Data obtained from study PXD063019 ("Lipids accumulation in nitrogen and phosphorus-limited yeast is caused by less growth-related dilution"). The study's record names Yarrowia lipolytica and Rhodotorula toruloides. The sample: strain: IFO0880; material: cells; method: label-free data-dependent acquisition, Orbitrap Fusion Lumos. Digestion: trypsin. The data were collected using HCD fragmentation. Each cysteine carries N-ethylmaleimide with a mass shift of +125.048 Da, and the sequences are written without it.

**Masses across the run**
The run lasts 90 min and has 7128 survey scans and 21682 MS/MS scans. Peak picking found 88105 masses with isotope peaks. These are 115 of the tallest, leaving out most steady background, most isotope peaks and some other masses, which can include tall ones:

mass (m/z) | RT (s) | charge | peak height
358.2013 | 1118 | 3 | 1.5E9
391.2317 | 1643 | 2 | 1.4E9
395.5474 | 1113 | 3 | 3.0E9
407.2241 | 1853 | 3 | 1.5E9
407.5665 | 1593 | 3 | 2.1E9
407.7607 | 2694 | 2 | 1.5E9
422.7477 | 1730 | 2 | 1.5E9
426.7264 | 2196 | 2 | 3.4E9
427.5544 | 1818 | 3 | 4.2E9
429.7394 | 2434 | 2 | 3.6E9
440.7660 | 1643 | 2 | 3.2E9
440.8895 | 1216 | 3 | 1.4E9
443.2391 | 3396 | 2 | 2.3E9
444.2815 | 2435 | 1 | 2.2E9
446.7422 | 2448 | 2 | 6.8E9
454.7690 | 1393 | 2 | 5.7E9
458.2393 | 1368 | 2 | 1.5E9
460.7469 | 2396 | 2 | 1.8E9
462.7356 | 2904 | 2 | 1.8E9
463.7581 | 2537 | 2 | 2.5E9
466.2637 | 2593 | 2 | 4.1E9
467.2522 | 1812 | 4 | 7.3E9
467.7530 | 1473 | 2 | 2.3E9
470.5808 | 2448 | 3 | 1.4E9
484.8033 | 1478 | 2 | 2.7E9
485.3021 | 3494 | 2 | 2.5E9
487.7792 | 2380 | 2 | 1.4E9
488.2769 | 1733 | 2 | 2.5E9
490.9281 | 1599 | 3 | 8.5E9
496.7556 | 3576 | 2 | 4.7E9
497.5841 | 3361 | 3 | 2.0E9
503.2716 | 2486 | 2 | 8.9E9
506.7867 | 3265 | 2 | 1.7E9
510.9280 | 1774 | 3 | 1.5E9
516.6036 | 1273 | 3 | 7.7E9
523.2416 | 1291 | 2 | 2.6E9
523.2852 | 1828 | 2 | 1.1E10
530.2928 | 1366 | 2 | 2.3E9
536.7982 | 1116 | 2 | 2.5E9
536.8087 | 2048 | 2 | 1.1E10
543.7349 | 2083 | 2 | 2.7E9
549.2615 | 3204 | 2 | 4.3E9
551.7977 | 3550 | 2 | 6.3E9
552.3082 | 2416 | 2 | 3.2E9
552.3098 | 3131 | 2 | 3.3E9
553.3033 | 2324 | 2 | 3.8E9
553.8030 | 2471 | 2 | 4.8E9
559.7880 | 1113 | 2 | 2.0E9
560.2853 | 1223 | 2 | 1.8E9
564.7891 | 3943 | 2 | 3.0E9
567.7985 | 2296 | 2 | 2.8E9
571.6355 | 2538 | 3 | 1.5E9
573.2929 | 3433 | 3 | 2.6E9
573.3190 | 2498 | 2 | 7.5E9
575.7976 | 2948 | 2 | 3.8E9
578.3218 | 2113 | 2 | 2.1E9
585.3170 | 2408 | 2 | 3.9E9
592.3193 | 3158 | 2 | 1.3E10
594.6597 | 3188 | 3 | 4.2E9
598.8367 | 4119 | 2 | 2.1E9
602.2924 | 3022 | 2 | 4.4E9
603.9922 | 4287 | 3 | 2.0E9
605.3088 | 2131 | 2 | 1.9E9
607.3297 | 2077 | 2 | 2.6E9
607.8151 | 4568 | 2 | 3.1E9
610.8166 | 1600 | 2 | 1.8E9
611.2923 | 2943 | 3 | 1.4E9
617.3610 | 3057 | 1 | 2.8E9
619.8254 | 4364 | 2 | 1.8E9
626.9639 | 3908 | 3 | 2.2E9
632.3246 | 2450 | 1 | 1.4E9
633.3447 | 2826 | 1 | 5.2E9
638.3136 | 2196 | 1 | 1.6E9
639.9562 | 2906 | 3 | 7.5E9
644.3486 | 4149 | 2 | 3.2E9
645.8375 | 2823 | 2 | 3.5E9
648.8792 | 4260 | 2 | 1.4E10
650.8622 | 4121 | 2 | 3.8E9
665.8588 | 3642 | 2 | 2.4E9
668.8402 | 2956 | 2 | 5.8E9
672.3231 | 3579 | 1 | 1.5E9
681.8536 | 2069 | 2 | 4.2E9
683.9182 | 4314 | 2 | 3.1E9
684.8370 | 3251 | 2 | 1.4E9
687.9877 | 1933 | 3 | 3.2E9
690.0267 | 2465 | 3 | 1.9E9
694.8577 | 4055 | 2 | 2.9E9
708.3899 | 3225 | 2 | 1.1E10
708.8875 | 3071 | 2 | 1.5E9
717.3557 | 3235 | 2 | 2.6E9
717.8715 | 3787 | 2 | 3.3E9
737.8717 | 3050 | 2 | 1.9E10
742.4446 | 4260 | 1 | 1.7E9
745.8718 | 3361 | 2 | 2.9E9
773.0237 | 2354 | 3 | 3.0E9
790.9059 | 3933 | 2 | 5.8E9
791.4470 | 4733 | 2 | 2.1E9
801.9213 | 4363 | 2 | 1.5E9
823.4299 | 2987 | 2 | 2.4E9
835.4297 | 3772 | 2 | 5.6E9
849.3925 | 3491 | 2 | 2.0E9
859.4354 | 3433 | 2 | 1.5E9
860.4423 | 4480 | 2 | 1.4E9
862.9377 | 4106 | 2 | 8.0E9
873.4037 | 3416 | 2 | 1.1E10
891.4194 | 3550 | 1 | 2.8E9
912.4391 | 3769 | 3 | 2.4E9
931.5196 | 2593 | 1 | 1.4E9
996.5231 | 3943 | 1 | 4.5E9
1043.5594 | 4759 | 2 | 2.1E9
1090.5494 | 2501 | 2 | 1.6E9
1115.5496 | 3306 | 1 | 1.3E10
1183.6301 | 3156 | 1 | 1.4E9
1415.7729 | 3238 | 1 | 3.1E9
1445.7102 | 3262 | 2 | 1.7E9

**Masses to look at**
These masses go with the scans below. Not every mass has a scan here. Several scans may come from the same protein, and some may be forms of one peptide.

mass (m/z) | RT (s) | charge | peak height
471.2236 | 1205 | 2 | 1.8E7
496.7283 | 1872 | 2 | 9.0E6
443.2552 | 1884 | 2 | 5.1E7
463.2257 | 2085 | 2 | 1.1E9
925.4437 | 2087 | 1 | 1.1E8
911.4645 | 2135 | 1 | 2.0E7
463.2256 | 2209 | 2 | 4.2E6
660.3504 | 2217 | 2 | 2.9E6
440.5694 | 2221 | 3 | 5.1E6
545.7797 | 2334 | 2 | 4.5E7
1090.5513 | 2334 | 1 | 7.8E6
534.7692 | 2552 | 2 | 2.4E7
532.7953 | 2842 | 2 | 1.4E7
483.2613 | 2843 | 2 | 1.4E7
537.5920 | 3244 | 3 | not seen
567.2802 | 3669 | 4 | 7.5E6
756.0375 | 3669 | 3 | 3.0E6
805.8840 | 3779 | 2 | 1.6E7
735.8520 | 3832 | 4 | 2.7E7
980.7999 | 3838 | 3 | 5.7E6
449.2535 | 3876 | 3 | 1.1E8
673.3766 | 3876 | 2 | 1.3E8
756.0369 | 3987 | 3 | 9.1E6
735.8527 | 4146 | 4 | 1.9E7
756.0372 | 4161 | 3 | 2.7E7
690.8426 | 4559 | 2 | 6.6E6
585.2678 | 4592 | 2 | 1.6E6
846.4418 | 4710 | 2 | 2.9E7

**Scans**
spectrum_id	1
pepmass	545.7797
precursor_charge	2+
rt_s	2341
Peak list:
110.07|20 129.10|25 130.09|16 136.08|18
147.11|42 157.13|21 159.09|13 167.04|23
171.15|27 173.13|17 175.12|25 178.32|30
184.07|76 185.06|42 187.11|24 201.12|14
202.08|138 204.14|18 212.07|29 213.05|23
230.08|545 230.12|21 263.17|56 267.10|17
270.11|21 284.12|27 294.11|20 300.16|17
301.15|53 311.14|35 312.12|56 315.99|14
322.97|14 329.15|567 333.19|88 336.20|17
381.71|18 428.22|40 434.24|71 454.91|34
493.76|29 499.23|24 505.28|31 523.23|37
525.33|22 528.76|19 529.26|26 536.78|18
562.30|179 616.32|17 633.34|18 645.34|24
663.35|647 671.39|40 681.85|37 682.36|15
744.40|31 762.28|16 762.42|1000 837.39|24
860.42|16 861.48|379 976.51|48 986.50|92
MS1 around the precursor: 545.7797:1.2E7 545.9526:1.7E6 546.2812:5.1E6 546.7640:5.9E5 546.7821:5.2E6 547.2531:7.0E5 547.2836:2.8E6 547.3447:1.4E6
Peak annotations: 147.11 (y1 +K) | 333.19 (y2 +W) | 434.24 (y3 +T) | 505.28 (y4 +A) | 562.30 (y5 +G) | 663.35 (y6 +T) | 762.42 (y7 +V) | 381.71 (y7(2+)) | 861.48 (y8 +V) | 976.51 (y9 +D) | 230.08 (b2 +ND) | 329.15 (b3 +V) | 428.22 (b4 +V) | 529.26 (b5 +T) | 129.10 (y1-H2O) | 130.09 (y1-NH3) | 645.34 (y6-H2O) | 744.40 (y7-H2O) | 212.07 (b2-H2O) | 213.05 (b2-NH3) | 311.14 (b3-H2O) | 312.12 (b3-NH3) | 202.08 (a2) | 301.15 (a3) | 173.13 (internal-VT-CO) | 201.12 (internal-VT) | 230.12 (internal-TGA) | 159.09 (immonium W)
Top hit: NDVVTGATWK
How sure: secure
Also possible: nothing close
From: Uncharacterized protein (AAT19DRAFT_15078, A0A2T0A9N0)

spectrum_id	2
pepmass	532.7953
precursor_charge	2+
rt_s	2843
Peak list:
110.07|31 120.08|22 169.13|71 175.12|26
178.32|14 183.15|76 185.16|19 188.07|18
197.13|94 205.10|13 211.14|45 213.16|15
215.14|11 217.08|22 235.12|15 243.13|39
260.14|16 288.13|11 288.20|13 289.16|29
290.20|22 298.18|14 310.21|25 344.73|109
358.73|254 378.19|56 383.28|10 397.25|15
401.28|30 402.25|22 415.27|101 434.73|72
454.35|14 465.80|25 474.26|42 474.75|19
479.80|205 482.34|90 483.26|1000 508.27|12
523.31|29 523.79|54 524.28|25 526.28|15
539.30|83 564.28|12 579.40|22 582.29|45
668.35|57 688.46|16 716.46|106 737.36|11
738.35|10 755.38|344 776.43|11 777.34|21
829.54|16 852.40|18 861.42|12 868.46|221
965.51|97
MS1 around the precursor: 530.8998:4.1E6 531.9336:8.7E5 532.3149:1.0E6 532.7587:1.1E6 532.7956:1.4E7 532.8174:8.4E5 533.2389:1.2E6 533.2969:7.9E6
Peak annotations: 175.12 (y1 +R) | 289.16 (y2 +N) | 402.25 (y3 +I) | 539.30 (y4 +H) | 668.35 (y5 +E) | 755.38 (y6 +S) | 378.19 (y6(2+)) | 868.46 (y7 +I) | 434.73 (y7(2+)) | 965.51 (y8 +P) | 483.26 (y8(2+)) | 197.13 (b2 +VP) | 310.21 (b3 +I) | 397.25 (b4 +S) | 776.43 (b7 +EHI) | 737.36 (y6-H2O) | 738.35 (y6-NH3) | 474.26 (y8-H2O(2+)) | 474.75 (y8-NH3(2+)) | 508.27 (b5-H2O) | 169.13 (a2) | 523.79 (precursor-H2O(2+)) | 524.28 (precursor-NH3(2+)) | 183.15 (internal-PI-CO) | 211.14 (internal-PI) | 217.08 (internal-SE) | 298.18 (internal-PIS) | 110.07 (immonium H)
Top hit: VPISEHINR
How sure: secure
Also possible: nothing close
From: methylisocitrate lyase (FGENESH: predicted gene_5.234, A0A0K3CD57)

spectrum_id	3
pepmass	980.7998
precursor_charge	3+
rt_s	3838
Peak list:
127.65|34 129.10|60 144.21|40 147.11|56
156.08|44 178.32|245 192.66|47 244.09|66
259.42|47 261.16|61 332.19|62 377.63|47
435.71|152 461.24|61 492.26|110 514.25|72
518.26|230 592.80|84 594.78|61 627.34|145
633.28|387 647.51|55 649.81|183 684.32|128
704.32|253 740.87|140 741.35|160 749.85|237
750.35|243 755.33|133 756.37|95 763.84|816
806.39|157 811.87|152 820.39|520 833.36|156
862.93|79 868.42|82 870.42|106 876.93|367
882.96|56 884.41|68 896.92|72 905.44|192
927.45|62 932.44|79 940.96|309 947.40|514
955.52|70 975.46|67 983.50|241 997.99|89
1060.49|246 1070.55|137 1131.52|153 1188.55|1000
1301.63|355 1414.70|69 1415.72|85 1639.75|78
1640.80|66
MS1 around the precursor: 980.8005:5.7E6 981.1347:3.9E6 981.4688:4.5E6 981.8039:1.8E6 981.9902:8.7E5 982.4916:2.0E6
Peak annotations: 147.11 (y1 +K) | 261.16 (y2 +N) | 332.19 (y3 +A) | 461.24 (y4 +E) | 518.26 (y5 +G) | 633.28 (y6 +N[Deamidated]) | 704.32 (y7 +A) | 833.36 (y8 +E) | 947.40 (y9 +N) | 1060.49 (y10 +I) | 1131.52 (y11 +A) | 1188.55 (y12 +G) | 594.78 (y12(2+)) | 1301.63 (y13 +I) | 1414.70 (y14 +L) | 514.25 (b4) | 627.34 (b5 +L) | 756.37 (b6 +E) | 870.42 (b7 +N) | 435.71 (b7(2+)) | 983.50 (b8 +I) | 492.26 (b8(2+)) | 592.80 (b10(2+) +SN) | 649.81 (b11(2+) +N) | 763.84 (b12(2+) +C) | 1639.75 (b13 +L) | 820.39 (b13(2+)) | 876.93 (b14(2+) +I) | 905.44 (b15(2+) +G) | 940.96 (b16(2+) +A) | 129.10 (y1-H2O) | 755.33 (b12-NH3(2+)) | 811.87 (b13-NH3(2+)) | 868.42 (b14-NH3(2+)) | 896.92 (b15-NH3(2+)) | 932.44 (b16-NH3(2+)) | 244.09 (internal-EN) | 1415.72 (y14+i)
Top hit: YRGHLENISNNCLIGAINEAN[Deamidated]GEANK
How sure: secure
Also possible: nothing close
From: Aconitate hydratase, mitochondrial (AAT19DRAFT_11624, A0A2S9ZW40)

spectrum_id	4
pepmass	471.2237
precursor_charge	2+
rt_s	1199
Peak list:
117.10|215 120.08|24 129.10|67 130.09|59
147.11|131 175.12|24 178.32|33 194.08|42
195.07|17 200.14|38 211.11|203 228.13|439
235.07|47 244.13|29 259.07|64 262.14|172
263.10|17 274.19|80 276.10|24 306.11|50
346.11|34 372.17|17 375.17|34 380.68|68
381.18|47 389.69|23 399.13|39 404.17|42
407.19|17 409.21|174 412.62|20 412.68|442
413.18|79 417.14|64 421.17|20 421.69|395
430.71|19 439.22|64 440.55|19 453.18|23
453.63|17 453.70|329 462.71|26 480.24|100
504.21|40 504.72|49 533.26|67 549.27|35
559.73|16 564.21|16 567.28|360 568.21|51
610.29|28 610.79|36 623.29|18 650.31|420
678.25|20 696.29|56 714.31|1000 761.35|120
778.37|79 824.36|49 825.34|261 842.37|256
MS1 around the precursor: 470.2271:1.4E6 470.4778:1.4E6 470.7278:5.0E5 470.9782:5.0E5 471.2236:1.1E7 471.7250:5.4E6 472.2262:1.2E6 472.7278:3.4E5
Peak annotations: 147.11 (y1 +K) | 262.14 (y2 +D) | 409.21 (y3 +F) | 480.24 (y4 +A) | 567.28 (y5 +S) | 714.31 (y6 +M[Oxidation]) | 842.37 (y7 +Q) | 421.69 (y7(2+)) | 228.13 (b2 +VQ) | 375.17 (b3 +M[Oxidation]) | 129.10 (y1-H2O) | 130.09 (y1-NH3) | 244.13 (y2-H2O) | 549.27 (y5-H2O) | 650.31 (y6-CH4SO) | 696.29 (y6-H2O) | 778.37 (y7-CH4SO) | 824.36 (y7-H2O) | 825.34 (y7-NH3) | 389.69 (y7-CH4SO(2+)) | 412.68 (y7-H2O(2+)) | 413.18 (y7-NH3(2+)) | 211.11 (b2-NH3) | 200.14 (a2) | 439.22 (precursor-CH4SO(2+)) | 462.71 (precursor-NH3(2+)) | 235.07 (internal-M[Oxidation]S) | 263.10 (internal-FD) | 276.10 (internal-QM[Oxidation]) | 306.11 (internal-M[Oxidation]SA) | 421.17 (internal-SAFD) | 453.18 (internal-M[Oxidation]SAF) | 120.08 (immonium F)
Top hit: VQM[Oxidation]SAFDK
How sure: secure
Also possible: nothing close
From: Aconitate hydratase, mitochondrial (AAT19DRAFT_11624, A0A2S9ZW40)

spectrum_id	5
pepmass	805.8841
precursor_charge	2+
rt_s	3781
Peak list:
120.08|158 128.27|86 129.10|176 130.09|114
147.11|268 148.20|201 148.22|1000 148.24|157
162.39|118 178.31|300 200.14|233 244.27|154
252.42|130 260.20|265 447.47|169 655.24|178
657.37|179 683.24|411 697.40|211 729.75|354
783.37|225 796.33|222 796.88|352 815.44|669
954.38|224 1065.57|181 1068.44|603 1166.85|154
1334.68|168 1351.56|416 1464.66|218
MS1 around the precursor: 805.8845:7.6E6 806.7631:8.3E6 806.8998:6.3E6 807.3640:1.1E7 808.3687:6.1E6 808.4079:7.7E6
Peak annotations: 147.11 (y1 +K) | 260.20 (y2 +L) | 657.37 (y6) | 815.44 (y8 +SA) | 1065.57 (y10 +HI) | 683.24 (b5) | 796.33 (b6 +I) | 954.38 (b8 +SA) | 1068.44 (b10 +GG) | 1351.56 (b12 +PW) | 1464.66 (b13 +L) | 129.10 (y1-H2O) | 130.09 (y1-NH3) | 796.88 (precursor-H2O(2+))
Top hit: CTTDHISAGGPWLK
How sure: secure
Also possible: nothing close
From: Aconitate hydratase, mitochondrial (AAT19DRAFT_11624, A0A2S9ZW40)

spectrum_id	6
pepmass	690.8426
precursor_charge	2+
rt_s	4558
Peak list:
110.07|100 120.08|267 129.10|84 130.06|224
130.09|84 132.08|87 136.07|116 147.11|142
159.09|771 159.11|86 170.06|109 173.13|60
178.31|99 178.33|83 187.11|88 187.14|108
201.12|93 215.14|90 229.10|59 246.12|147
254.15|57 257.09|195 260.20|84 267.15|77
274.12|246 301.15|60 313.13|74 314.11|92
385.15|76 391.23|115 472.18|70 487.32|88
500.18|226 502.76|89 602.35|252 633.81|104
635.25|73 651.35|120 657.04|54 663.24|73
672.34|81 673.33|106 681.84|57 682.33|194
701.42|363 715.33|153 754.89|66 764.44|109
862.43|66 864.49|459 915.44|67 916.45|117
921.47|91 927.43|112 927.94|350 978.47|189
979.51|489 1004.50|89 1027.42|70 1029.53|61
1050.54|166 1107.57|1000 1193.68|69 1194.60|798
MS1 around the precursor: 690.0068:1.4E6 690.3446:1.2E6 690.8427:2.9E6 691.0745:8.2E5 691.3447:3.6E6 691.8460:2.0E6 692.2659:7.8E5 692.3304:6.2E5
Peak annotations: 147.11 (y1 +K) | 260.20 (y2 +L) | 487.32 (y4 +NL) | 602.35 (y5 +D) | 701.42 (y6 +V) | 864.49 (y7 +Y) | 979.51 (y8 +D) | 1050.54 (y9 +A) | 1107.57 (y10 +G) | 1194.60 (y11 +S) | 274.12 (b2 +WS) | 129.10 (y1-H2O) | 130.09 (y1-NH3) | 313.13 (b3-H2O) | 246.12 (a2) | 681.84 (precursor-H2O(2+)) | 682.33 (precursor-NH3(2+)) | 136.07 (immonium Y) | 159.09 (immonium W)
Top hit: WSGADYVDNLLK
How sure: secure
Also possible: nothing close
From: methylisocitrate lyase (FGENESH: predicted gene_5.234, A0A0K3CD57)

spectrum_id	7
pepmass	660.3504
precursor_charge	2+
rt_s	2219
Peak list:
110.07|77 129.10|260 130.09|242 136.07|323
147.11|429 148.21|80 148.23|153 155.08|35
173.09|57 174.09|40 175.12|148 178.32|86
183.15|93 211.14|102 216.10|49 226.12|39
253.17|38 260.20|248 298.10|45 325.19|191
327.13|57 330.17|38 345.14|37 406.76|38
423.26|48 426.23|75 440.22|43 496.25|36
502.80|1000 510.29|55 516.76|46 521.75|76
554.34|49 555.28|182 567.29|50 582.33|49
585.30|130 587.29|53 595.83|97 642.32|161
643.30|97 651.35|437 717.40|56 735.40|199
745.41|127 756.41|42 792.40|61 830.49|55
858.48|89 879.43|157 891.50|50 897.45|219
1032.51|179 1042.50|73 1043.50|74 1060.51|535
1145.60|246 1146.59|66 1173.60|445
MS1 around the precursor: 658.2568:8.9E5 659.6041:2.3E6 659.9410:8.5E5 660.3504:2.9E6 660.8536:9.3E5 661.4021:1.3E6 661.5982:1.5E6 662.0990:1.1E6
Peak annotations: 147.11 (y1 +K) | 260.20 (y2 +L) | 423.26 (y3 +Y) | 510.29 (y4 +S) | 735.40 (y7 +PGA) | 891.50 (y8 +R) | 502.80 (y9(2+) +I) | 595.83 (y11(2+) +AD) | 585.30 (b5) | 897.45 (b9) | 1060.51 (b10 +Y) | 1173.60 (b11 +L) | 587.29 (b11(2+)) | 129.10 (y1-H2O) | 130.09 (y1-NH3) | 717.40 (y7-H2O) | 298.10 (b3-H2O) | 567.29 (b5-H2O) | 792.40 (b8-H2O) | 879.43 (b9-H2O) | 440.22 (b9-H2O(2+)) | 1042.50 (b10-H2O) | 521.75 (b10-H2O(2+)) | 173.09 (a2) | 1032.51 (a10) | 1145.60 (a11) | 651.35 (precursor-H2O(2+)) | 155.08 (internal-PG) | 216.10 (internal-GAS) | 226.12 (internal-PGA) | 136.07 (immonium Y) | 1043.50 (b10-H2O+i)
Top hit: EADIRPGASYLK
How sure: secure
Also possible: nothing close
From: Aconitate hydratase, mitochondrial (AAT19DRAFT_11624, A0A2S9ZW40)

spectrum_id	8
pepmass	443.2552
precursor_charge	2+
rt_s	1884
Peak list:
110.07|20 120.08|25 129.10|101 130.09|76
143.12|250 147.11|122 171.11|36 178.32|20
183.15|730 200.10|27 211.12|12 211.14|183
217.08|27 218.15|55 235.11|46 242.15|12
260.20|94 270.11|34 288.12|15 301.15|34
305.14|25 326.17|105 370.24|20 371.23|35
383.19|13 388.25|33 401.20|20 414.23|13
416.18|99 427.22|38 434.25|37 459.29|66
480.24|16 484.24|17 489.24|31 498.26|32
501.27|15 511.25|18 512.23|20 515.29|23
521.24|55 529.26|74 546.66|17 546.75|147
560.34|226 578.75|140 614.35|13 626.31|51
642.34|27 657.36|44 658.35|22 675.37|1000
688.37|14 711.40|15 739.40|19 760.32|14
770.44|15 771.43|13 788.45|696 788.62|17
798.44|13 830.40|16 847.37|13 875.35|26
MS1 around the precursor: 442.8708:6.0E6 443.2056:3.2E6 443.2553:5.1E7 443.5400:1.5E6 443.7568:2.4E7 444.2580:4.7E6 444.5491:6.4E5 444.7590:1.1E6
Peak annotations: 147.11 (y1 +K) | 260.20 (y2 +L) | 388.25 (y3 +Q) | 459.29 (y4 +A) | 560.34 (y5 +T) | 675.37 (y6 +D) | 788.45 (y7 +L) | 211.14 (b2 +PL) | 326.17 (b3 +D) | 427.22 (b4 +T) | 498.26 (b5 +A) | 626.31 (b6 +Q) | 739.40 (b7 +L) | 129.10 (y1-H2O) | 130.09 (y1-NH3) | 370.24 (y3-H2O) | 371.23 (y3-NH3) | 657.36 (y6-H2O) | 658.35 (y6-NH3) | 770.44 (y7-H2O) | 771.43 (y7-NH3) | 480.24 (b5-H2O) | 183.15 (a2) | 711.40 (a7) | 434.25 (precursor-H2O(2+)) | 200.10 (internal-AQ) | 217.08 (internal-DT) | 242.15 (internal-QL) | 270.11 (internal-DTA-H2O) | 288.12 (internal-DTA) | 301.15 (internal-TAQ) | 416.18 (internal-DTAQ)
Top hit: PLDTAQLK
How sure: secure
Also possible: nothing close
From: Serine/threonine-protein phosphatase (FGENESH: predicted gene_16.25, A0A0K3CQ59)

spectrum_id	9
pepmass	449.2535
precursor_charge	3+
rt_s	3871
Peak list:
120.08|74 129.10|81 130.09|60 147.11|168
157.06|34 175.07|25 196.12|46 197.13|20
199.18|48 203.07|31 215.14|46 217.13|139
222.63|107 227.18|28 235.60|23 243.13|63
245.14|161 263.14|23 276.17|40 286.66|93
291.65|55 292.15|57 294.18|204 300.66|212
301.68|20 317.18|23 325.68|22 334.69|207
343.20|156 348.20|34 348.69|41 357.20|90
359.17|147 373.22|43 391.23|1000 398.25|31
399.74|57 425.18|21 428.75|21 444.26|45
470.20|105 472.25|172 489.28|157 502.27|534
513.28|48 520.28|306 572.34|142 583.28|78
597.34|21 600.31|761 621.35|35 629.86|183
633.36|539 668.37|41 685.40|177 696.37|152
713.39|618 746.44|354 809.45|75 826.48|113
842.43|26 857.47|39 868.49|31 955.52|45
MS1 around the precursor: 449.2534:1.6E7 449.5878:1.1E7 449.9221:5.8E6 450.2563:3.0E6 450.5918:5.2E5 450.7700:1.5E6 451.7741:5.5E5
Peak annotations: 147.11 (y1 +K) | 294.18 (y2 +F) | 391.23 (y3 +P) | 196.12 (y3(2+)) | 520.28 (y4 +E) | 633.36 (y5 +L) | 317.18 (y5(2+)) | 746.44 (y6 +L) | 629.86 (y10(2+)) | 203.07 (b2 +SD) | 359.17 (b3 +R) | 472.25 (b4 +L) | 600.31 (b5 +Q) | 300.66 (b5(2+)) | 713.39 (b6 +L) | 357.20 (b6(2+)) | 826.48 (b7 +L) | 955.52 (b8 +E) | 129.10 (y1-H2O) | 130.09 (y1-NH3) | 276.17 (y2-H2O) | 373.22 (y3-H2O) | 502.27 (y4-H2O) | 857.47 (y7-NH3) | 428.75 (y7-H2O(2+)) | 621.35 (y10-NH3(2+)) | 583.28 (b5-NH3) | 291.65 (b5-H2O(2+)) | 292.15 (b5-NH3(2+)) | 696.37 (b6-NH3) | 348.20 (b6-H2O(2+)) | 348.69 (b6-NH3(2+)) | 809.45 (b7-NH3) | 175.07 (a2) | 444.26 (a4) | 685.40 (a6) | 199.18 (internal-LL-CO) | 215.14 (internal-LE-CO) | 227.18 (internal-LL) | 243.13 (internal-LE) | 398.25 (internal-RLQ) | 513.28 (internal-DRLQ) | 120.08 (immonium F)
Top hit: SDRLQLLEPFK
How sure: secure
Also possible: nothing close
From: Aconitate hydratase, mitochondrial (AAT19DRAFT_11624, A0A2S9ZW40)

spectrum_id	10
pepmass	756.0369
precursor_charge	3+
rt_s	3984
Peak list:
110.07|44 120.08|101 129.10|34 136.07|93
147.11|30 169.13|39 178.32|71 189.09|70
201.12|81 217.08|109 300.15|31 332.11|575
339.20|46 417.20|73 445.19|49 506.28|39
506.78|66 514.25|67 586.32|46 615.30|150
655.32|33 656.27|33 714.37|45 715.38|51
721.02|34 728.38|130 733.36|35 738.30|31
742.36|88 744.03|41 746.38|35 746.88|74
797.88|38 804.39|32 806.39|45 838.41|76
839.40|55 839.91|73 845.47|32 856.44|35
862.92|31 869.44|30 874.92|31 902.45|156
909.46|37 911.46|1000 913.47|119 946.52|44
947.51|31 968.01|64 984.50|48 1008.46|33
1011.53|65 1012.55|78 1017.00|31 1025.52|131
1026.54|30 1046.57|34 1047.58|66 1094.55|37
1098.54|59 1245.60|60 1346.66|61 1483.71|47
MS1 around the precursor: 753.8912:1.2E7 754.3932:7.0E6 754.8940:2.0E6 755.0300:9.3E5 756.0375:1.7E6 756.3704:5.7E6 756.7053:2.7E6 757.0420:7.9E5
Peak annotations: 300.15 (y4(2+)) | 984.50 (y8) | 1098.54 (y9 +N) | 1245.60 (y10 +F) | 1346.66 (y11 +T) | 1483.71 (y12 +H) | 742.36 (y12(2+)) | 806.39 (y13(2+) +Q) | 862.92 (y14(2+) +L) | 911.46 (y15(2+) +P) | 968.01 (y16(2+) +I) | 1025.52 (y17(2+) +D) | 217.08 (b2 +SE) | 332.11 (b3 +D) | 445.19 (b4 +I) | 733.36 (y12-H2O(2+)) | 797.88 (y13-NH3(2+)) | 1017.00 (y17-NH3(2+)) | 189.09 (a2) | 417.20 (a4) | 339.20 (internal-PLQ) | 110.07 (immonium H) | 120.08 (immonium F)
Top hit: SEDIPLQHTFNSGQITWHR
How sure: secure
Also possible: nothing close
From: a variant or close relative of Aconitate hydratase, mitochondrial (AAT19DRAFT_11624, A0A2S9ZW40)

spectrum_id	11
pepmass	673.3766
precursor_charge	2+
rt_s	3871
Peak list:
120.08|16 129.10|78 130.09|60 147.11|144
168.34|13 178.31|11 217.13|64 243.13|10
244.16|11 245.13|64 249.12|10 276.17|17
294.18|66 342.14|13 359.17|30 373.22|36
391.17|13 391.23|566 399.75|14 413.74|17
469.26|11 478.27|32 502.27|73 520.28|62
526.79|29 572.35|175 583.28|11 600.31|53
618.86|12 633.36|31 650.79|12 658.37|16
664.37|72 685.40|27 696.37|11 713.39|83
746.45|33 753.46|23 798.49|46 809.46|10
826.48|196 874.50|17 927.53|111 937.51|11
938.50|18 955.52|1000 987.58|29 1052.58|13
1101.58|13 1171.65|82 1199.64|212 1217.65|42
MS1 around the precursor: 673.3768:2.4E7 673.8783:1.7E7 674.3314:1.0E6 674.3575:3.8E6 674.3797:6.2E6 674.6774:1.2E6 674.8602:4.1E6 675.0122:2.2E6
Same neutral mass as scan 9, at another charge and at about the same time. Recurring here: that scan's b7, b8, y1, y2, y3, y4, y5 and y6.
Peak annotations: 147.11 (y1 +K) | 294.18 (y2 +F) | 391.23 (y3 +P) | 520.28 (y4 +E) | 633.36 (y5 +L) | 746.45 (y6 +L) | 874.50 (y7 +Q) | 987.58 (y8 +L) | 572.35 (y9(2+) +R) | 359.17 (b3 +SDR) | 600.31 (b5 +LQ) | 713.39 (b6 +L) | 826.48 (b7 +L) | 413.74 (b7(2+)) | 955.52 (b8 +E) | 478.27 (b8(2+)) | 1052.58 (b9 +P) | 526.79 (b9(2+)) | 1199.64 (b10 +F) | 129.10 (y1-H2O) | 130.09 (y1-NH3) | 276.17 (y2-H2O) | 373.22 (y3-H2O) | 502.27 (y4-H2O) | 342.14 (b3-NH3) | 583.28 (b5-NH3) | 696.37 (b6-NH3) | 809.46 (b7-NH3) | 937.51 (b8-H2O) | 938.50 (b8-NH3) | 469.26 (b8-H2O(2+)) | 685.40 (a6) | 798.49 (a7) | 927.53 (a8) | 1171.65 (a10) | 664.37 (precursor-H2O(2+)) | 217.13 (internal-PF-CO) | 243.13 (internal-LE) | 245.13 (internal-PF) | 120.08 (immonium F)
Top hit: SDRLQLLEPFK
How sure: secure
Also possible: nothing close
From: Aconitate hydratase, mitochondrial (AAT19DRAFT_11624, A0A2S9ZW40)

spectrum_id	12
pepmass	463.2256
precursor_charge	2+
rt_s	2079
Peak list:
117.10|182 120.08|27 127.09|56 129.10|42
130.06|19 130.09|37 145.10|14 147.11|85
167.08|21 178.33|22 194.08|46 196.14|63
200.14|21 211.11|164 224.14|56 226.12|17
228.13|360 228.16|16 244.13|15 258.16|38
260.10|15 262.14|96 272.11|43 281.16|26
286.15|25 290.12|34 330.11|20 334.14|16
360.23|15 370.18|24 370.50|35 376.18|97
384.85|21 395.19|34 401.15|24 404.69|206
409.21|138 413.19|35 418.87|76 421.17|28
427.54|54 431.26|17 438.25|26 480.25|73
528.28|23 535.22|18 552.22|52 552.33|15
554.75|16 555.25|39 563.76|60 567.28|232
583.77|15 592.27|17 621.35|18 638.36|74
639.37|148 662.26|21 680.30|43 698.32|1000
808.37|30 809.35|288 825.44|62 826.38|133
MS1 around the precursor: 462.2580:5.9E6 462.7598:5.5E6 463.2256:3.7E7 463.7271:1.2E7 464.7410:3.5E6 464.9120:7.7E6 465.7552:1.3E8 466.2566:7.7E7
Compared with scan 4, the neutral mass is about 16.00 Da lighter. The peaks in common include scan 4's b2, y1, y2, y3, y4 and y5. Shifted by that mass: scan 4's y6 to 698.32, y7 to 826.38.
Peak annotations: 147.11 (y1 +K) | 262.14 (y2 +D) | 409.21 (y3 +F) | 480.25 (y4 +A) | 567.28 (y5 +S) | 698.32 (y6 +M) | 826.38 (y7 +Q) | 228.13 (b2 +VQ) | 129.10 (y1-H2O) | 130.09 (y1-NH3) | 244.13 (y2-H2O) | 680.30 (y6-H2O) | 808.37 (y7-H2O) | 809.35 (y7-NH3) | 404.69 (y7-H2O(2+)) | 211.11 (b2-NH3) | 200.14 (a2) | 260.10 (internal-QM) | 272.11 (internal-MSA-H2O) | 290.12 (internal-MSA) | 334.14 (internal-AFD) | 421.17 (internal-SAFD) | 120.08 (immonium F)
Top hit: VQMSAFDK
How sure: secure
Also possible: nothing close
From: Aconitate hydratase, mitochondrial (AAT19DRAFT_11624, A0A2S9ZW40)

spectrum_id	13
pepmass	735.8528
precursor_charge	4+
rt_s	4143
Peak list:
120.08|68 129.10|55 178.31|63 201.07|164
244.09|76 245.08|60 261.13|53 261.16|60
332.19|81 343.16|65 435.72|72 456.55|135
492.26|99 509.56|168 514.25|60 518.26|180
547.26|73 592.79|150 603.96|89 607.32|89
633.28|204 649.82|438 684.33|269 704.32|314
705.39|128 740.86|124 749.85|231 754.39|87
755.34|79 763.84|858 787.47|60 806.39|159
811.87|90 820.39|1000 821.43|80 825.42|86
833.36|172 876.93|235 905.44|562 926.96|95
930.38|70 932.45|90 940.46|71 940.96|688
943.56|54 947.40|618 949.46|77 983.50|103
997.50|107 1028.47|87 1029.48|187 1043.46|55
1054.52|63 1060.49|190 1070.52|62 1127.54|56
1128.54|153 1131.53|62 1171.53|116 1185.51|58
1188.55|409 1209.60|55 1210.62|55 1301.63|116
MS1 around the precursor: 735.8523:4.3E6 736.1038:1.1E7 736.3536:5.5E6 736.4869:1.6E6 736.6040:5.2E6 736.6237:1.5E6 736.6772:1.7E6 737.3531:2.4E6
Same neutral mass as scan 3, at another charge, but 5 min later. Shared peaks include scan 3's y6, y7, y8, y9, y10, y11, y12 and y13.
Peak annotations: 261.16 (y2 +NK) | 332.19 (y3 +A) | 518.26 (y5 +GE) | 633.28 (y6 +N[Deamidated]) | 704.32 (y7 +A) | 833.36 (y8 +E) | 947.40 (y9 +N) | 1060.49 (y10 +I) | 1131.53 (y11 +A) | 1188.55 (y12 +G) | 1301.63 (y13 +I) | 514.25 (b4) | 435.72 (b7(2+) +LEN) | 983.50 (b8 +I) | 492.26 (b8(2+)) | 592.79 (b10(2+) +SN) | 649.82 (b11(2+) +N) | 763.84 (b12(2+) +C) | 509.56 (b12(3+)) | 820.39 (b13(2+) +L) | 547.26 (b13(3+)) | 876.93 (b14(2+) +I) | 905.44 (b15(2+) +G) | 603.96 (b15(3+)) | 940.96 (b16(2+) +A) | 997.50 (b17(2+) +I) | 1054.52 (b18(2+) +N) | 129.10 (y1-H2O) | 930.38 (y9-NH3) | 1043.46 (y10-NH3) | 1171.53 (y12-NH3) | 811.87 (b13-NH3(2+)) | 932.45 (b16-NH3(2+)) | 244.09 (internal-EN)
Top hit: YRGHLENISNNCLIGAINEAN[Deamidated]GEANK
How sure: secure
Also possible: nothing close
From: Aconitate hydratase, mitochondrial (AAT19DRAFT_11624, A0A2S9ZW40)

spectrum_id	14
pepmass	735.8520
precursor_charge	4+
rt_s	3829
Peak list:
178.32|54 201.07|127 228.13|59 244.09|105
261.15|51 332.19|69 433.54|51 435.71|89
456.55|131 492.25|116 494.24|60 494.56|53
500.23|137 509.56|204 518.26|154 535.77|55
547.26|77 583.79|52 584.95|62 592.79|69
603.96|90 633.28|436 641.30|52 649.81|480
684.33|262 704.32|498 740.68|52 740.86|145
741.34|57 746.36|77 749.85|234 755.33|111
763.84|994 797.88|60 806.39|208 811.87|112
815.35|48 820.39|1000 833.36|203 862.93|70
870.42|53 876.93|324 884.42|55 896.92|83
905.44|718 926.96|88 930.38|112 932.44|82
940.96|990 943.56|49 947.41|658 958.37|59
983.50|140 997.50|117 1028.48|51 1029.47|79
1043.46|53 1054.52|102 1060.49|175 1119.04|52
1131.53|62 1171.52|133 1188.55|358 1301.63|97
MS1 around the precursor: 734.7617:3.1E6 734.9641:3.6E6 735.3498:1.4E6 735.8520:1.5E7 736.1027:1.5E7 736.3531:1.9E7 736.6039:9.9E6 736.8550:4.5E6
The same neutral mass as scan 3, in a different charge state and at about the same time. Shared peaks include that scan's y6, y7, y8, y9, y10, y11, y12 and y13.
Peak annotations: 261.15 (y2 +NK) | 332.19 (y3 +A) | 518.26 (y5 +GE) | 633.28 (y6 +N[Deamidated]) | 704.32 (y7 +A) | 833.36 (y8 +E) | 947.41 (y9 +N) | 1060.49 (y10 +I) | 1131.53 (y11 +A) | 1188.55 (y12 +G) | 1301.63 (y13 +I) | 870.42 (b7) | 435.71 (b7(2+)) | 983.50 (b8 +I) | 492.25 (b8(2+)) | 535.77 (b9(2+) +S) | 592.79 (b10(2+) +N) | 649.81 (b11(2+) +N) | 433.54 (b11(3+)) | 763.84 (b12(2+) +C) | 509.56 (b12(3+)) | 820.39 (b13(2+) +L) | 547.26 (b13(3+)) | 876.93 (b14(2+) +I) | 584.95 (b14(3+)) | 905.44 (b15(2+) +G) | 603.96 (b15(3+)) | 940.96 (b16(2+) +A) | 997.50 (b17(2+) +I) | 1054.52 (b18(2+) +N) | 1119.04 (b19(2+) +E) | 746.36 (b19(3+)) | 815.35 (y8-H2O) | 930.38 (y9-NH3) | 1043.46 (y10-NH3) | 1171.52 (y12-NH3) | 583.79 (b10-H2O(2+)) | 641.30 (b11-NH3(2+)) | 755.33 (b12-NH3(2+)) | 811.87 (b13-NH3(2+)) | 896.92 (b15-NH3(2+)) | 932.44 (b16-NH3(2+)) | 228.13 (internal-NI) | 244.09 (internal-EN)
Top hit: YRGHLENISNNCLIGAINEAN[Deamidated]GEANK
How sure: secure
Also possible: nothing close
From: Aconitate hydratase, mitochondrial (AAT19DRAFT_11624, A0A2S9ZW40)

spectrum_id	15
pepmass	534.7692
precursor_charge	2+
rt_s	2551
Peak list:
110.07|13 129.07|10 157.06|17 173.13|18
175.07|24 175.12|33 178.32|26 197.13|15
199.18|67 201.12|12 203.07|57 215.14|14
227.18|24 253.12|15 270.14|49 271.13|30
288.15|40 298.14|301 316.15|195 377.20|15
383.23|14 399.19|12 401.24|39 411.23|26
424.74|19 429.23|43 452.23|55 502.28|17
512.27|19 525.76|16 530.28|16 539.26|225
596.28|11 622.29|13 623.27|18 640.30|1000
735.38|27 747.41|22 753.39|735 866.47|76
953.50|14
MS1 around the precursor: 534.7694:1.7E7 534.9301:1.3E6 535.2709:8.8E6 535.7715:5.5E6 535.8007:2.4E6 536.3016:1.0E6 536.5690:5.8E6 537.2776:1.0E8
Peak annotations: 175.12 (y1 +R) | 452.23 (y3 +YN) | 539.26 (y4 +S) | 640.30 (y5 +T) | 753.39 (y6 +I) | 377.20 (y6(2+)) | 866.47 (y7 +I) | 953.50 (y8 +S) | 203.07 (b2 +N[Deamidated]S) | 316.15 (b3 +I) | 429.23 (b4 +I) | 530.28 (b5 +T) | 622.29 (y5-H2O) | 623.27 (y5-NH3) | 735.38 (y6-H2O) | 424.74 (y7-H2O(2+)) | 298.14 (b3-H2O) | 411.23 (b4-H2O) | 512.27 (b5-H2O) | 175.07 (a2) | 288.15 (a3) | 401.24 (a4) | 502.28 (a5) | 525.76 (precursor-H2O(2+)) | 173.13 (internal-SI-CO) | 197.13 (internal-IT-H2O) | 199.18 (internal-II-CO) | 201.12 (internal-SI) | 215.14 (internal-IT) | 227.18 (internal-II)
Top hit: N[Deamidated]SIITSYNR
How sure: secure
Also possible: nothing close
From: Aconitate hydratase, mitochondrial (AAT19DRAFT_11624, A0A2S9ZW40)

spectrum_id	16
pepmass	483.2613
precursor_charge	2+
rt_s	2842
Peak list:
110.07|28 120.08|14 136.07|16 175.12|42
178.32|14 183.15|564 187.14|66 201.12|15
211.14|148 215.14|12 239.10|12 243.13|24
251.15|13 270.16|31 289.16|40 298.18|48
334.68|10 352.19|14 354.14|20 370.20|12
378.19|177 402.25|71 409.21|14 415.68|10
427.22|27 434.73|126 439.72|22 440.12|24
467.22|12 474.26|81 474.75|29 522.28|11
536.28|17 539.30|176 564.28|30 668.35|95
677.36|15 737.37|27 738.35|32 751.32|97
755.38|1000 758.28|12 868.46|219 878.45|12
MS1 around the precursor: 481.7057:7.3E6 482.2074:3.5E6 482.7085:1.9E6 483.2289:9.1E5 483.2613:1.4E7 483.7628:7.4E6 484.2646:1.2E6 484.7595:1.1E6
Against scan 2, the neutral mass is about 99.07 Da lighter. The two peak together, so the shorter may have broken off the longer in the ion source. Shared peaks include that scan's y2, y3, y4, y5, y6, y6(2+), y7 and y7(2+). Moved by the same mass: that scan's b3 to 211.14 (b2 here), b4 to 298.18 (b3 here), b7 to 677.36 (b6 here).
Peak annotations: 175.12 (y1 +R) | 289.16 (y2 +N) | 402.25 (y3 +I) | 539.30 (y4 +H) | 270.16 (y4(2+)) | 668.35 (y5 +E) | 334.68 (y5(2+)) | 755.38 (y6 +S) | 378.19 (y6(2+)) | 868.46 (y7 +I) | 434.73 (y7(2+)) | 211.14 (b2 +PI) | 298.18 (b3 +S) | 427.22 (b4 +E) | 564.28 (b5 +H) | 677.36 (b6 +I) | 522.28 (y4-NH3) | 737.37 (y6-H2O) | 738.35 (y6-NH3) | 409.21 (b4-H2O) | 183.15 (a2) | 536.28 (a5) | 474.26 (precursor-H2O(2+)) | 474.75 (precursor-NH3(2+)) | 201.12 (internal-IS) | 251.15 (internal-HI) | 354.14 (internal-SEH) | 467.22 (internal-ISEH) | 110.07 (immonium H)
Top hit: PISEHINR
How sure: secure
Also possible: nothing close
From: methylisocitrate lyase (FGENESH: predicted gene_5.234, A0A0K3CD57)

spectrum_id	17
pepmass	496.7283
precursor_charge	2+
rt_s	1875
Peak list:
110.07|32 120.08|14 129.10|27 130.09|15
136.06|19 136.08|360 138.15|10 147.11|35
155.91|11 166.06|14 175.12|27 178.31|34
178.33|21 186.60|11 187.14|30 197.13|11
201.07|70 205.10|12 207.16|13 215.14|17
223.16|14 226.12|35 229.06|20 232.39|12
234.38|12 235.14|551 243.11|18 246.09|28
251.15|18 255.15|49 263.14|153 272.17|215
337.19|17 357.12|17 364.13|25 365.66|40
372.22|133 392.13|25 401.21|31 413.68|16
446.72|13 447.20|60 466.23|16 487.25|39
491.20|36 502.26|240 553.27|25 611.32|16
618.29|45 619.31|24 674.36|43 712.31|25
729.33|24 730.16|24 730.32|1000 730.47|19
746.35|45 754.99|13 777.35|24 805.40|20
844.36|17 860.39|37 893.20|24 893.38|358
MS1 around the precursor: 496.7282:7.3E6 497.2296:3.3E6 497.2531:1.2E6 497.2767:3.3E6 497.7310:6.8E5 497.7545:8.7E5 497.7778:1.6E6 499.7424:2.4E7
Peak annotations: 175.12 (y1 +R) | 272.17 (y2 +P) | 401.21 (y3 +E) | 502.26 (y4 +T) | 730.32 (y5 +C) | 365.66 (y5(2+)) | 893.38 (y6 +Y) | 447.20 (y6(2+)) | 263.14 (b2 +VY) | 491.20 (b3 +C) | 255.15 (y2-NH3) | 712.31 (y5-H2O) | 235.14 (a2) | 364.13 (internal-YC-CO) | 392.13 (internal-YC) | 136.08 (immonium Y)
Top hit: VYCTEPR
How sure: secure
Also possible: nothing close
From: RNA helicase (FGENESH: predicted gene_5.250, A0A0K3CAT6)

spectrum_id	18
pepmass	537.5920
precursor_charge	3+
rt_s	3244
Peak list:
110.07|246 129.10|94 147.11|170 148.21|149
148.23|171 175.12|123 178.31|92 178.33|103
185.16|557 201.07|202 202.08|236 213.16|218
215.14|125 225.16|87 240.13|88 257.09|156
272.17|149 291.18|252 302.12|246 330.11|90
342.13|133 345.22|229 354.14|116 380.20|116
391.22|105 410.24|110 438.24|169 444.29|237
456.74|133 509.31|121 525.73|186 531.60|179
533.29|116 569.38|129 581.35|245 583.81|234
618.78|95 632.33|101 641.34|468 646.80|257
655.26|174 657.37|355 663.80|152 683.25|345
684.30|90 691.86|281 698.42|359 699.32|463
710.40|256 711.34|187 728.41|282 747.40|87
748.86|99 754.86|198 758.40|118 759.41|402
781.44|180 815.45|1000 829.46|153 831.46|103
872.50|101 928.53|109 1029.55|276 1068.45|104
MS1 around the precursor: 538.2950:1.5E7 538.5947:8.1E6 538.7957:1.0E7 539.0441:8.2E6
Same neutral mass as scan 5, at another charge, but 9 min earlier. Recurring here: scan 5's b5, b10, y1, y6 and y8.
Peak annotations: 147.11 (y1 +K) | 272.17 (y4(2+) +PWL) | 657.37 (y6 +GG) | 728.41 (y7 +A) | 815.45 (y8 +S) | 928.53 (y9 +I) | 533.29 (y10(2+) +H) | 641.34 (y12(2+) +TD) | 691.86 (y13(2+) +T) | 330.11 (b2 +CT) | 683.25 (b5 +TDH) | 342.13 (b5(2+)) | 1068.45 (b10) | 129.10 (y1-H2O) | 632.33 (y12-H2O(2+)) | 201.07 (a1) | 302.12 (a2) | 655.26 (a5) | 354.14 (internal-TDH) | 110.07 (immonium H)
Top hit: CTTDHISAGGPWLK
How sure: secure
Also possible: nothing close
From: Aconitate hydratase, mitochondrial (AAT19DRAFT_11624, A0A2S9ZW40)

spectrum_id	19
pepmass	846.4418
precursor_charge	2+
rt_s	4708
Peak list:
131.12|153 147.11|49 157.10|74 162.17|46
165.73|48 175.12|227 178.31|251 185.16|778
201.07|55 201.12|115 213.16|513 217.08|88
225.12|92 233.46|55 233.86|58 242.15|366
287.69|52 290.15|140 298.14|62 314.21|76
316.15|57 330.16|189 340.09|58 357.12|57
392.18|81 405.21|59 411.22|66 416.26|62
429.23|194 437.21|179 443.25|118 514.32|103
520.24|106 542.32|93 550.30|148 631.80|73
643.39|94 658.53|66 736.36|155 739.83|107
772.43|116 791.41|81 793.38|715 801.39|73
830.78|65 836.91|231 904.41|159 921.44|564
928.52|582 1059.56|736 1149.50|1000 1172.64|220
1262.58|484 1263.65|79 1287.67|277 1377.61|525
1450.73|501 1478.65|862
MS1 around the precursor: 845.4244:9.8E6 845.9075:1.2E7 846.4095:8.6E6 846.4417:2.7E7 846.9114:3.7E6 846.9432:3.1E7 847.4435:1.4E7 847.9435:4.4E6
Peak annotations: 175.12 (y1 +R) | 416.26 (y4 +AVA) | 643.39 (y6 +NL) | 772.43 (y7 +E) | 928.52 (y9 +GV) | 1059.56 (y10 +M) | 1172.64 (y11 +I) | 1287.67 (y12 +D) | 1450.73 (y13 +Y) | 242.15 (b2 +LQ) | 405.21 (b3 +Y) | 520.24 (b4 +D) | 225.12 (b2-NH3) | 392.18 (internal-YDI)
Top hit: LQYDIMGVENLAVAR
How sure: secure
Also possible: nothing close
From: methylisocitrate lyase (FGENESH: predicted gene_5.234, A0A0K3CD57)

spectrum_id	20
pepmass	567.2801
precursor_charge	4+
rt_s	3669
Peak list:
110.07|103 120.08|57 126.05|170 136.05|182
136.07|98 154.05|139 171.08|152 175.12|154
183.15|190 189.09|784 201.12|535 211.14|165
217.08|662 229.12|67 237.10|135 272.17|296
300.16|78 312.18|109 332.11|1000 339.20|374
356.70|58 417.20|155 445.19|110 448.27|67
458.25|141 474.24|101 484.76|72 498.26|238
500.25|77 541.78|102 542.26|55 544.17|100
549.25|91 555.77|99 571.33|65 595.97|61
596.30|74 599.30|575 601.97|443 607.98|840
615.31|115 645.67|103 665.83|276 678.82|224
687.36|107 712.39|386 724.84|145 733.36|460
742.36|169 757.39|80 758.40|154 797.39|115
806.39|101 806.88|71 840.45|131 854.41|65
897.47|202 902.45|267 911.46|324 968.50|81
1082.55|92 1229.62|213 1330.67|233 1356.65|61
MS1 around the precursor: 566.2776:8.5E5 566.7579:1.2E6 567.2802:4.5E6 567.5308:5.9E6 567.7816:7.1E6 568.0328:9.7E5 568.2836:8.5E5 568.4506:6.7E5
The same neutral mass as scan 10, at another charge, but 5 min earlier. The peaks in common include scan 10's b2, b3, b4, y4(2+), y12(2+), y13(2+) and y15(2+).
Peak annotations: 175.12 (y1 +R) | 312.18 (y2 +H) | 498.26 (y3 +W) | 599.30 (y4 +T) | 300.16 (y4(2+)) | 712.39 (y5 +I) | 356.70 (y5(2+)) | 840.45 (y6 +Q) | 897.47 (y7 +G) | 742.36 (y12(2+)) | 806.39 (y13(2+) +Q) | 911.46 (y15(2+) +PL) | 607.98 (y15(3+)) | 645.67 (y16(3+) +I) | 217.08 (b2 +SE) | 332.11 (b3 +D) | 445.19 (b4 +I) | 733.36 (y12-H2O(2+)) | 797.39 (y13-H2O(2+)) | 854.41 (y14-NH3(2+)) | 189.09 (a2) | 417.20 (a4) | 183.15 (internal-IP-CO) | 201.12 (internal-DI-CO) | 211.14 (internal-IP) | 229.12 (internal-DI) | 339.20 (internal-PLQ) | 110.07 (immonium H) | 120.08 (immonium F)
Top hit: SEDIPLQHTFNSGQITWHR
How sure: secure
Also possible: nothing close
From: a variant or close relative of Aconitate hydratase, mitochondrial (AAT19DRAFT_11624, A0A2S9ZW40)

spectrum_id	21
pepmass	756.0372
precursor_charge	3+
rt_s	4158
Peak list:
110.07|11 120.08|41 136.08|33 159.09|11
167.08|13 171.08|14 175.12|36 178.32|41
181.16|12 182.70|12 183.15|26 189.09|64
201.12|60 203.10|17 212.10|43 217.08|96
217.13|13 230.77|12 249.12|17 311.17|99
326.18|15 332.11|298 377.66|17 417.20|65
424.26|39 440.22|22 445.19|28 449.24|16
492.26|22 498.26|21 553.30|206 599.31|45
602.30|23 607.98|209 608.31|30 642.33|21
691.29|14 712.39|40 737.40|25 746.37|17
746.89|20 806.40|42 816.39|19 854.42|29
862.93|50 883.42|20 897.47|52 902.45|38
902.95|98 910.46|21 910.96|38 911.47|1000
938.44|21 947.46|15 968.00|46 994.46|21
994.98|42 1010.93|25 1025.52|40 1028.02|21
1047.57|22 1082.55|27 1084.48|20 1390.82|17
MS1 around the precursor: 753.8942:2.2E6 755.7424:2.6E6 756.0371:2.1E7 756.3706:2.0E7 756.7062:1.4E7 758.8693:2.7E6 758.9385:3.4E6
The same precursor as scan 10, but 3 min later. Shared peaks include scan 10's b2, b3, b4, y13(2+), y14(2+), y15(2+), y16(2+) and y17(2+).
Peak annotations: 175.12 (y1 +R) | 498.26 (y3 +WH) | 599.31 (y4 +T) | 712.39 (y5 +I) | 897.47 (y7 +GQ) | 449.24 (y7(2+)) | 806.40 (y13(2+)) | 862.93 (y14(2+) +L) | 911.47 (y15(2+) +P) | 968.00 (y16(2+) +I) | 1025.52 (y17(2+) +D) | 217.08 (b2 +SE) | 332.11 (b3 +D) | 445.19 (b4 +I) | 854.42 (y14-NH3(2+)) | 902.95 (y15-NH3(2+)) | 189.09 (a2) | 417.20 (a4) | 249.12 (internal-TF) | 110.07 (immonium H) | 120.08 (immonium F) | 159.09 (immonium W)
Top hit: SEDIPLQHTFNSGQITWHR
How sure: secure
Also possible: nothing close
From: a variant or close relative of Aconitate hydratase, mitochondrial (AAT19DRAFT_11624, A0A2S9ZW40)

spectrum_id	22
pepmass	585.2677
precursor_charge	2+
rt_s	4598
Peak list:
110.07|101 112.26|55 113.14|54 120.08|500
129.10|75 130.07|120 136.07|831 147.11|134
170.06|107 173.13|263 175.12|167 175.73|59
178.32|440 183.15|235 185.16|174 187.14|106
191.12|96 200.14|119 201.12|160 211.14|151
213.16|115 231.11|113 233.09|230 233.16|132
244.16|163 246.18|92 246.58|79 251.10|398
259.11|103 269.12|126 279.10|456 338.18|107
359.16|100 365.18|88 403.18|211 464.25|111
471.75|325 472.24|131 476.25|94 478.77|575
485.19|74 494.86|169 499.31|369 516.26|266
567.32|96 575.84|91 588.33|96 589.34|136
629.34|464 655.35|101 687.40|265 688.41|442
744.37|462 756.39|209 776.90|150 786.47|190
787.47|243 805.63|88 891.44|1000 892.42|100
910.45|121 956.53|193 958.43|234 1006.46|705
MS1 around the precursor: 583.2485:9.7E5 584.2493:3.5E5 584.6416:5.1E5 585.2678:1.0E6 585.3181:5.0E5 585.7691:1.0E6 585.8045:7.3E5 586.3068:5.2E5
Peak annotations: 175.12 (y1 +R) | 403.18 (y2 +C) | 516.26 (y3 +I) | 629.34 (y4 +L) | 744.37 (y5 +D) | 891.44 (y6 +F) | 1006.46 (y7 +D) | 279.10 (b2 +YD) | 251.10 (a2) | 120.08 (immonium F) | 136.07 (immonium Y)
Top hit: YDFDLICR
How sure: secure
Also possible: nothing close
From: Serine/threonine-protein phosphatase (FGENESH: predicted gene_16.25, A0A0K3CQ59)

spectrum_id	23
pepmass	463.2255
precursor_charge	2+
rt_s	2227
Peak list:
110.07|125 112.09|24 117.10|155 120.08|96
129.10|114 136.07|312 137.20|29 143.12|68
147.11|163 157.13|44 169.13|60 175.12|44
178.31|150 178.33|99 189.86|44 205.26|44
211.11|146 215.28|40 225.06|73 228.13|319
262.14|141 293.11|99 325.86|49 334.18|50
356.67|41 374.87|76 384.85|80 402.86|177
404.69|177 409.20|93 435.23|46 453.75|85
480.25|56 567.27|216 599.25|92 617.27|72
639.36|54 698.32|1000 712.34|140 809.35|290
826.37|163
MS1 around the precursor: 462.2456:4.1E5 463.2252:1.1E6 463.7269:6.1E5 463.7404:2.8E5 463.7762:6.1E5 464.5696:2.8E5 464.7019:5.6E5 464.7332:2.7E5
Same precursor as scan 12, but 2 min later. Shared peaks include that scan's b2, y1, y2, y3, y4, y5, y6 and y7.
Peak annotations: 147.11 (y1 +K) | 262.14 (y2 +D) | 409.20 (y3 +F) | 480.25 (y4 +A) | 567.27 (y5 +S) | 698.32 (y6 +M) | 826.37 (y7 +Q) | 228.13 (b2 +VQ) | 129.10 (y1-H2O) | 809.35 (y7-NH3) | 404.69 (y7-H2O(2+)) | 211.11 (b2-NH3) | 120.08 (immonium F)
Top hit: VQMSAFDK
How sure: secure
Also possible: nothing close
From: Aconitate hydratase, mitochondrial (AAT19DRAFT_11624, A0A2S9ZW40)

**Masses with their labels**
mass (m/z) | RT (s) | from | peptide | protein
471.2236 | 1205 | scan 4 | VQM[Oxidation]SAFDK | Aconitate hydratase, mitochondrial (A0A2S9ZW40)
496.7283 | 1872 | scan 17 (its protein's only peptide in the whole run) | VYCTEPR | RNA helicase (A0A0K3CAT6) (rests on one peptide)
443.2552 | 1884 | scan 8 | PLDTAQLK | Serine/threonine-protein phosphatase (A0A0K3CQ59)
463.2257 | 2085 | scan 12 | VQMSAFDK | Aconitate hydratase, mitochondrial (A0A2S9ZW40)
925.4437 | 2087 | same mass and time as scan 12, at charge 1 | VQMSAFDK | Aconitate hydratase, mitochondrial (A0A2S9ZW40)
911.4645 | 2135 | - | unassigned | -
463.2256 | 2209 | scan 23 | VQMSAFDK | Aconitate hydratase, mitochondrial (A0A2S9ZW40)
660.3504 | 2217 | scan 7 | EADIRPGASYLK | Aconitate hydratase, mitochondrial (A0A2S9ZW40)
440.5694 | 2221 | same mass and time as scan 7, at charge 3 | EADIRPGASYLK | Aconitate hydratase, mitochondrial (A0A2S9ZW40)
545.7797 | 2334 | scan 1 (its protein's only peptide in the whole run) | NDVVTGATWK | Uncharacterized protein (A0A2T0A9N0) (rests on one peptide)
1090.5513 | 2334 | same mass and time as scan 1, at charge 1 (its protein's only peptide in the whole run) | NDVVTGATWK | Uncharacterized protein (A0A2T0A9N0) (rests on one peptide)
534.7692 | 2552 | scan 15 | N[Deamidated]SIITSYNR | Aconitate hydratase, mitochondrial (A0A2S9ZW40)
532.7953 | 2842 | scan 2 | VPISEHINR | methylisocitrate lyase (A0A0K3CD57)
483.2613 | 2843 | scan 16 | PISEHINR | methylisocitrate lyase (A0A0K3CD57)
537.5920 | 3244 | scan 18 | CTTDHISAGGPWLK | Aconitate hydratase, mitochondrial (A0A2S9ZW40)
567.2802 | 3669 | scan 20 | SEDIPLQHTFNSGQITWHR | a variant or close relative of Aconitate hydratase, mitochondrial (A0A2S9ZW40)
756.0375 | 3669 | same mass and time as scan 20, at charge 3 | SEDIPLQHTFNSGQITWHR | a variant or close relative of Aconitate hydratase, mitochondrial (A0A2S9ZW40)
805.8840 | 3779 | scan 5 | CTTDHISAGGPWLK | Aconitate hydratase, mitochondrial (A0A2S9ZW40)
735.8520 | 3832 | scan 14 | YRGHLENISNNCLIGAINEAN[Deamidated]GEANK | Aconitate hydratase, mitochondrial (A0A2S9ZW40)
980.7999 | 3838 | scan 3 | YRGHLENISNNCLIGAINEAN[Deamidated]GEANK | Aconitate hydratase, mitochondrial (A0A2S9ZW40)
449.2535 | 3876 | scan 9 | SDRLQLLEPFK | Aconitate hydratase, mitochondrial (A0A2S9ZW40)
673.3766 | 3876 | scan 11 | SDRLQLLEPFK | Aconitate hydratase, mitochondrial (A0A2S9ZW40)
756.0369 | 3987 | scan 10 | SEDIPLQHTFNSGQITWHR | a variant or close relative of Aconitate hydratase, mitochondrial (A0A2S9ZW40)
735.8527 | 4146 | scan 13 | YRGHLENISNNCLIGAINEAN[Deamidated]GEANK | Aconitate hydratase, mitochondrial (A0A2S9ZW40)
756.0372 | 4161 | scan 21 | SEDIPLQHTFNSGQITWHR | a variant or close relative of Aconitate hydratase, mitochondrial (A0A2S9ZW40)
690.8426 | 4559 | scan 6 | WSGADYVDNLLK | methylisocitrate lyase (A0A0K3CD57)
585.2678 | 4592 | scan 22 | YDFDLICR | Serine/threonine-protein phosphatase (A0A0K3CQ59)
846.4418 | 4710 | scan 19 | LQYDIMGVENLAVAR | methylisocitrate lyase (A0A0K3CD57)

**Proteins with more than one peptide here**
- Scans 2, 6, 16 and 19: 4 peptides of methylisocitrate lyase (FGENESH: predicted gene_5.234, A0A0K3CD57). These scans cover residues 250-258, 264-278 and 539-550 of its 992 residues.
- Scans 3, 4, 5, 7, 9, 10, 11, 12, 13, 14, 15, 18, 20, 21 and 23: 7 peptides of Aconitate hydratase, mitochondrial (AAT19DRAFT_11624, A0A2S9ZW40) or of its close relatives.
- Scans 8 and 22: 2 peptides of Serine/threonine-protein phosphatase (FGENESH: predicted gene_16.25, A0A0K3CQ59). These scans cover residues 387-394 and 428-435 of its 456 residues.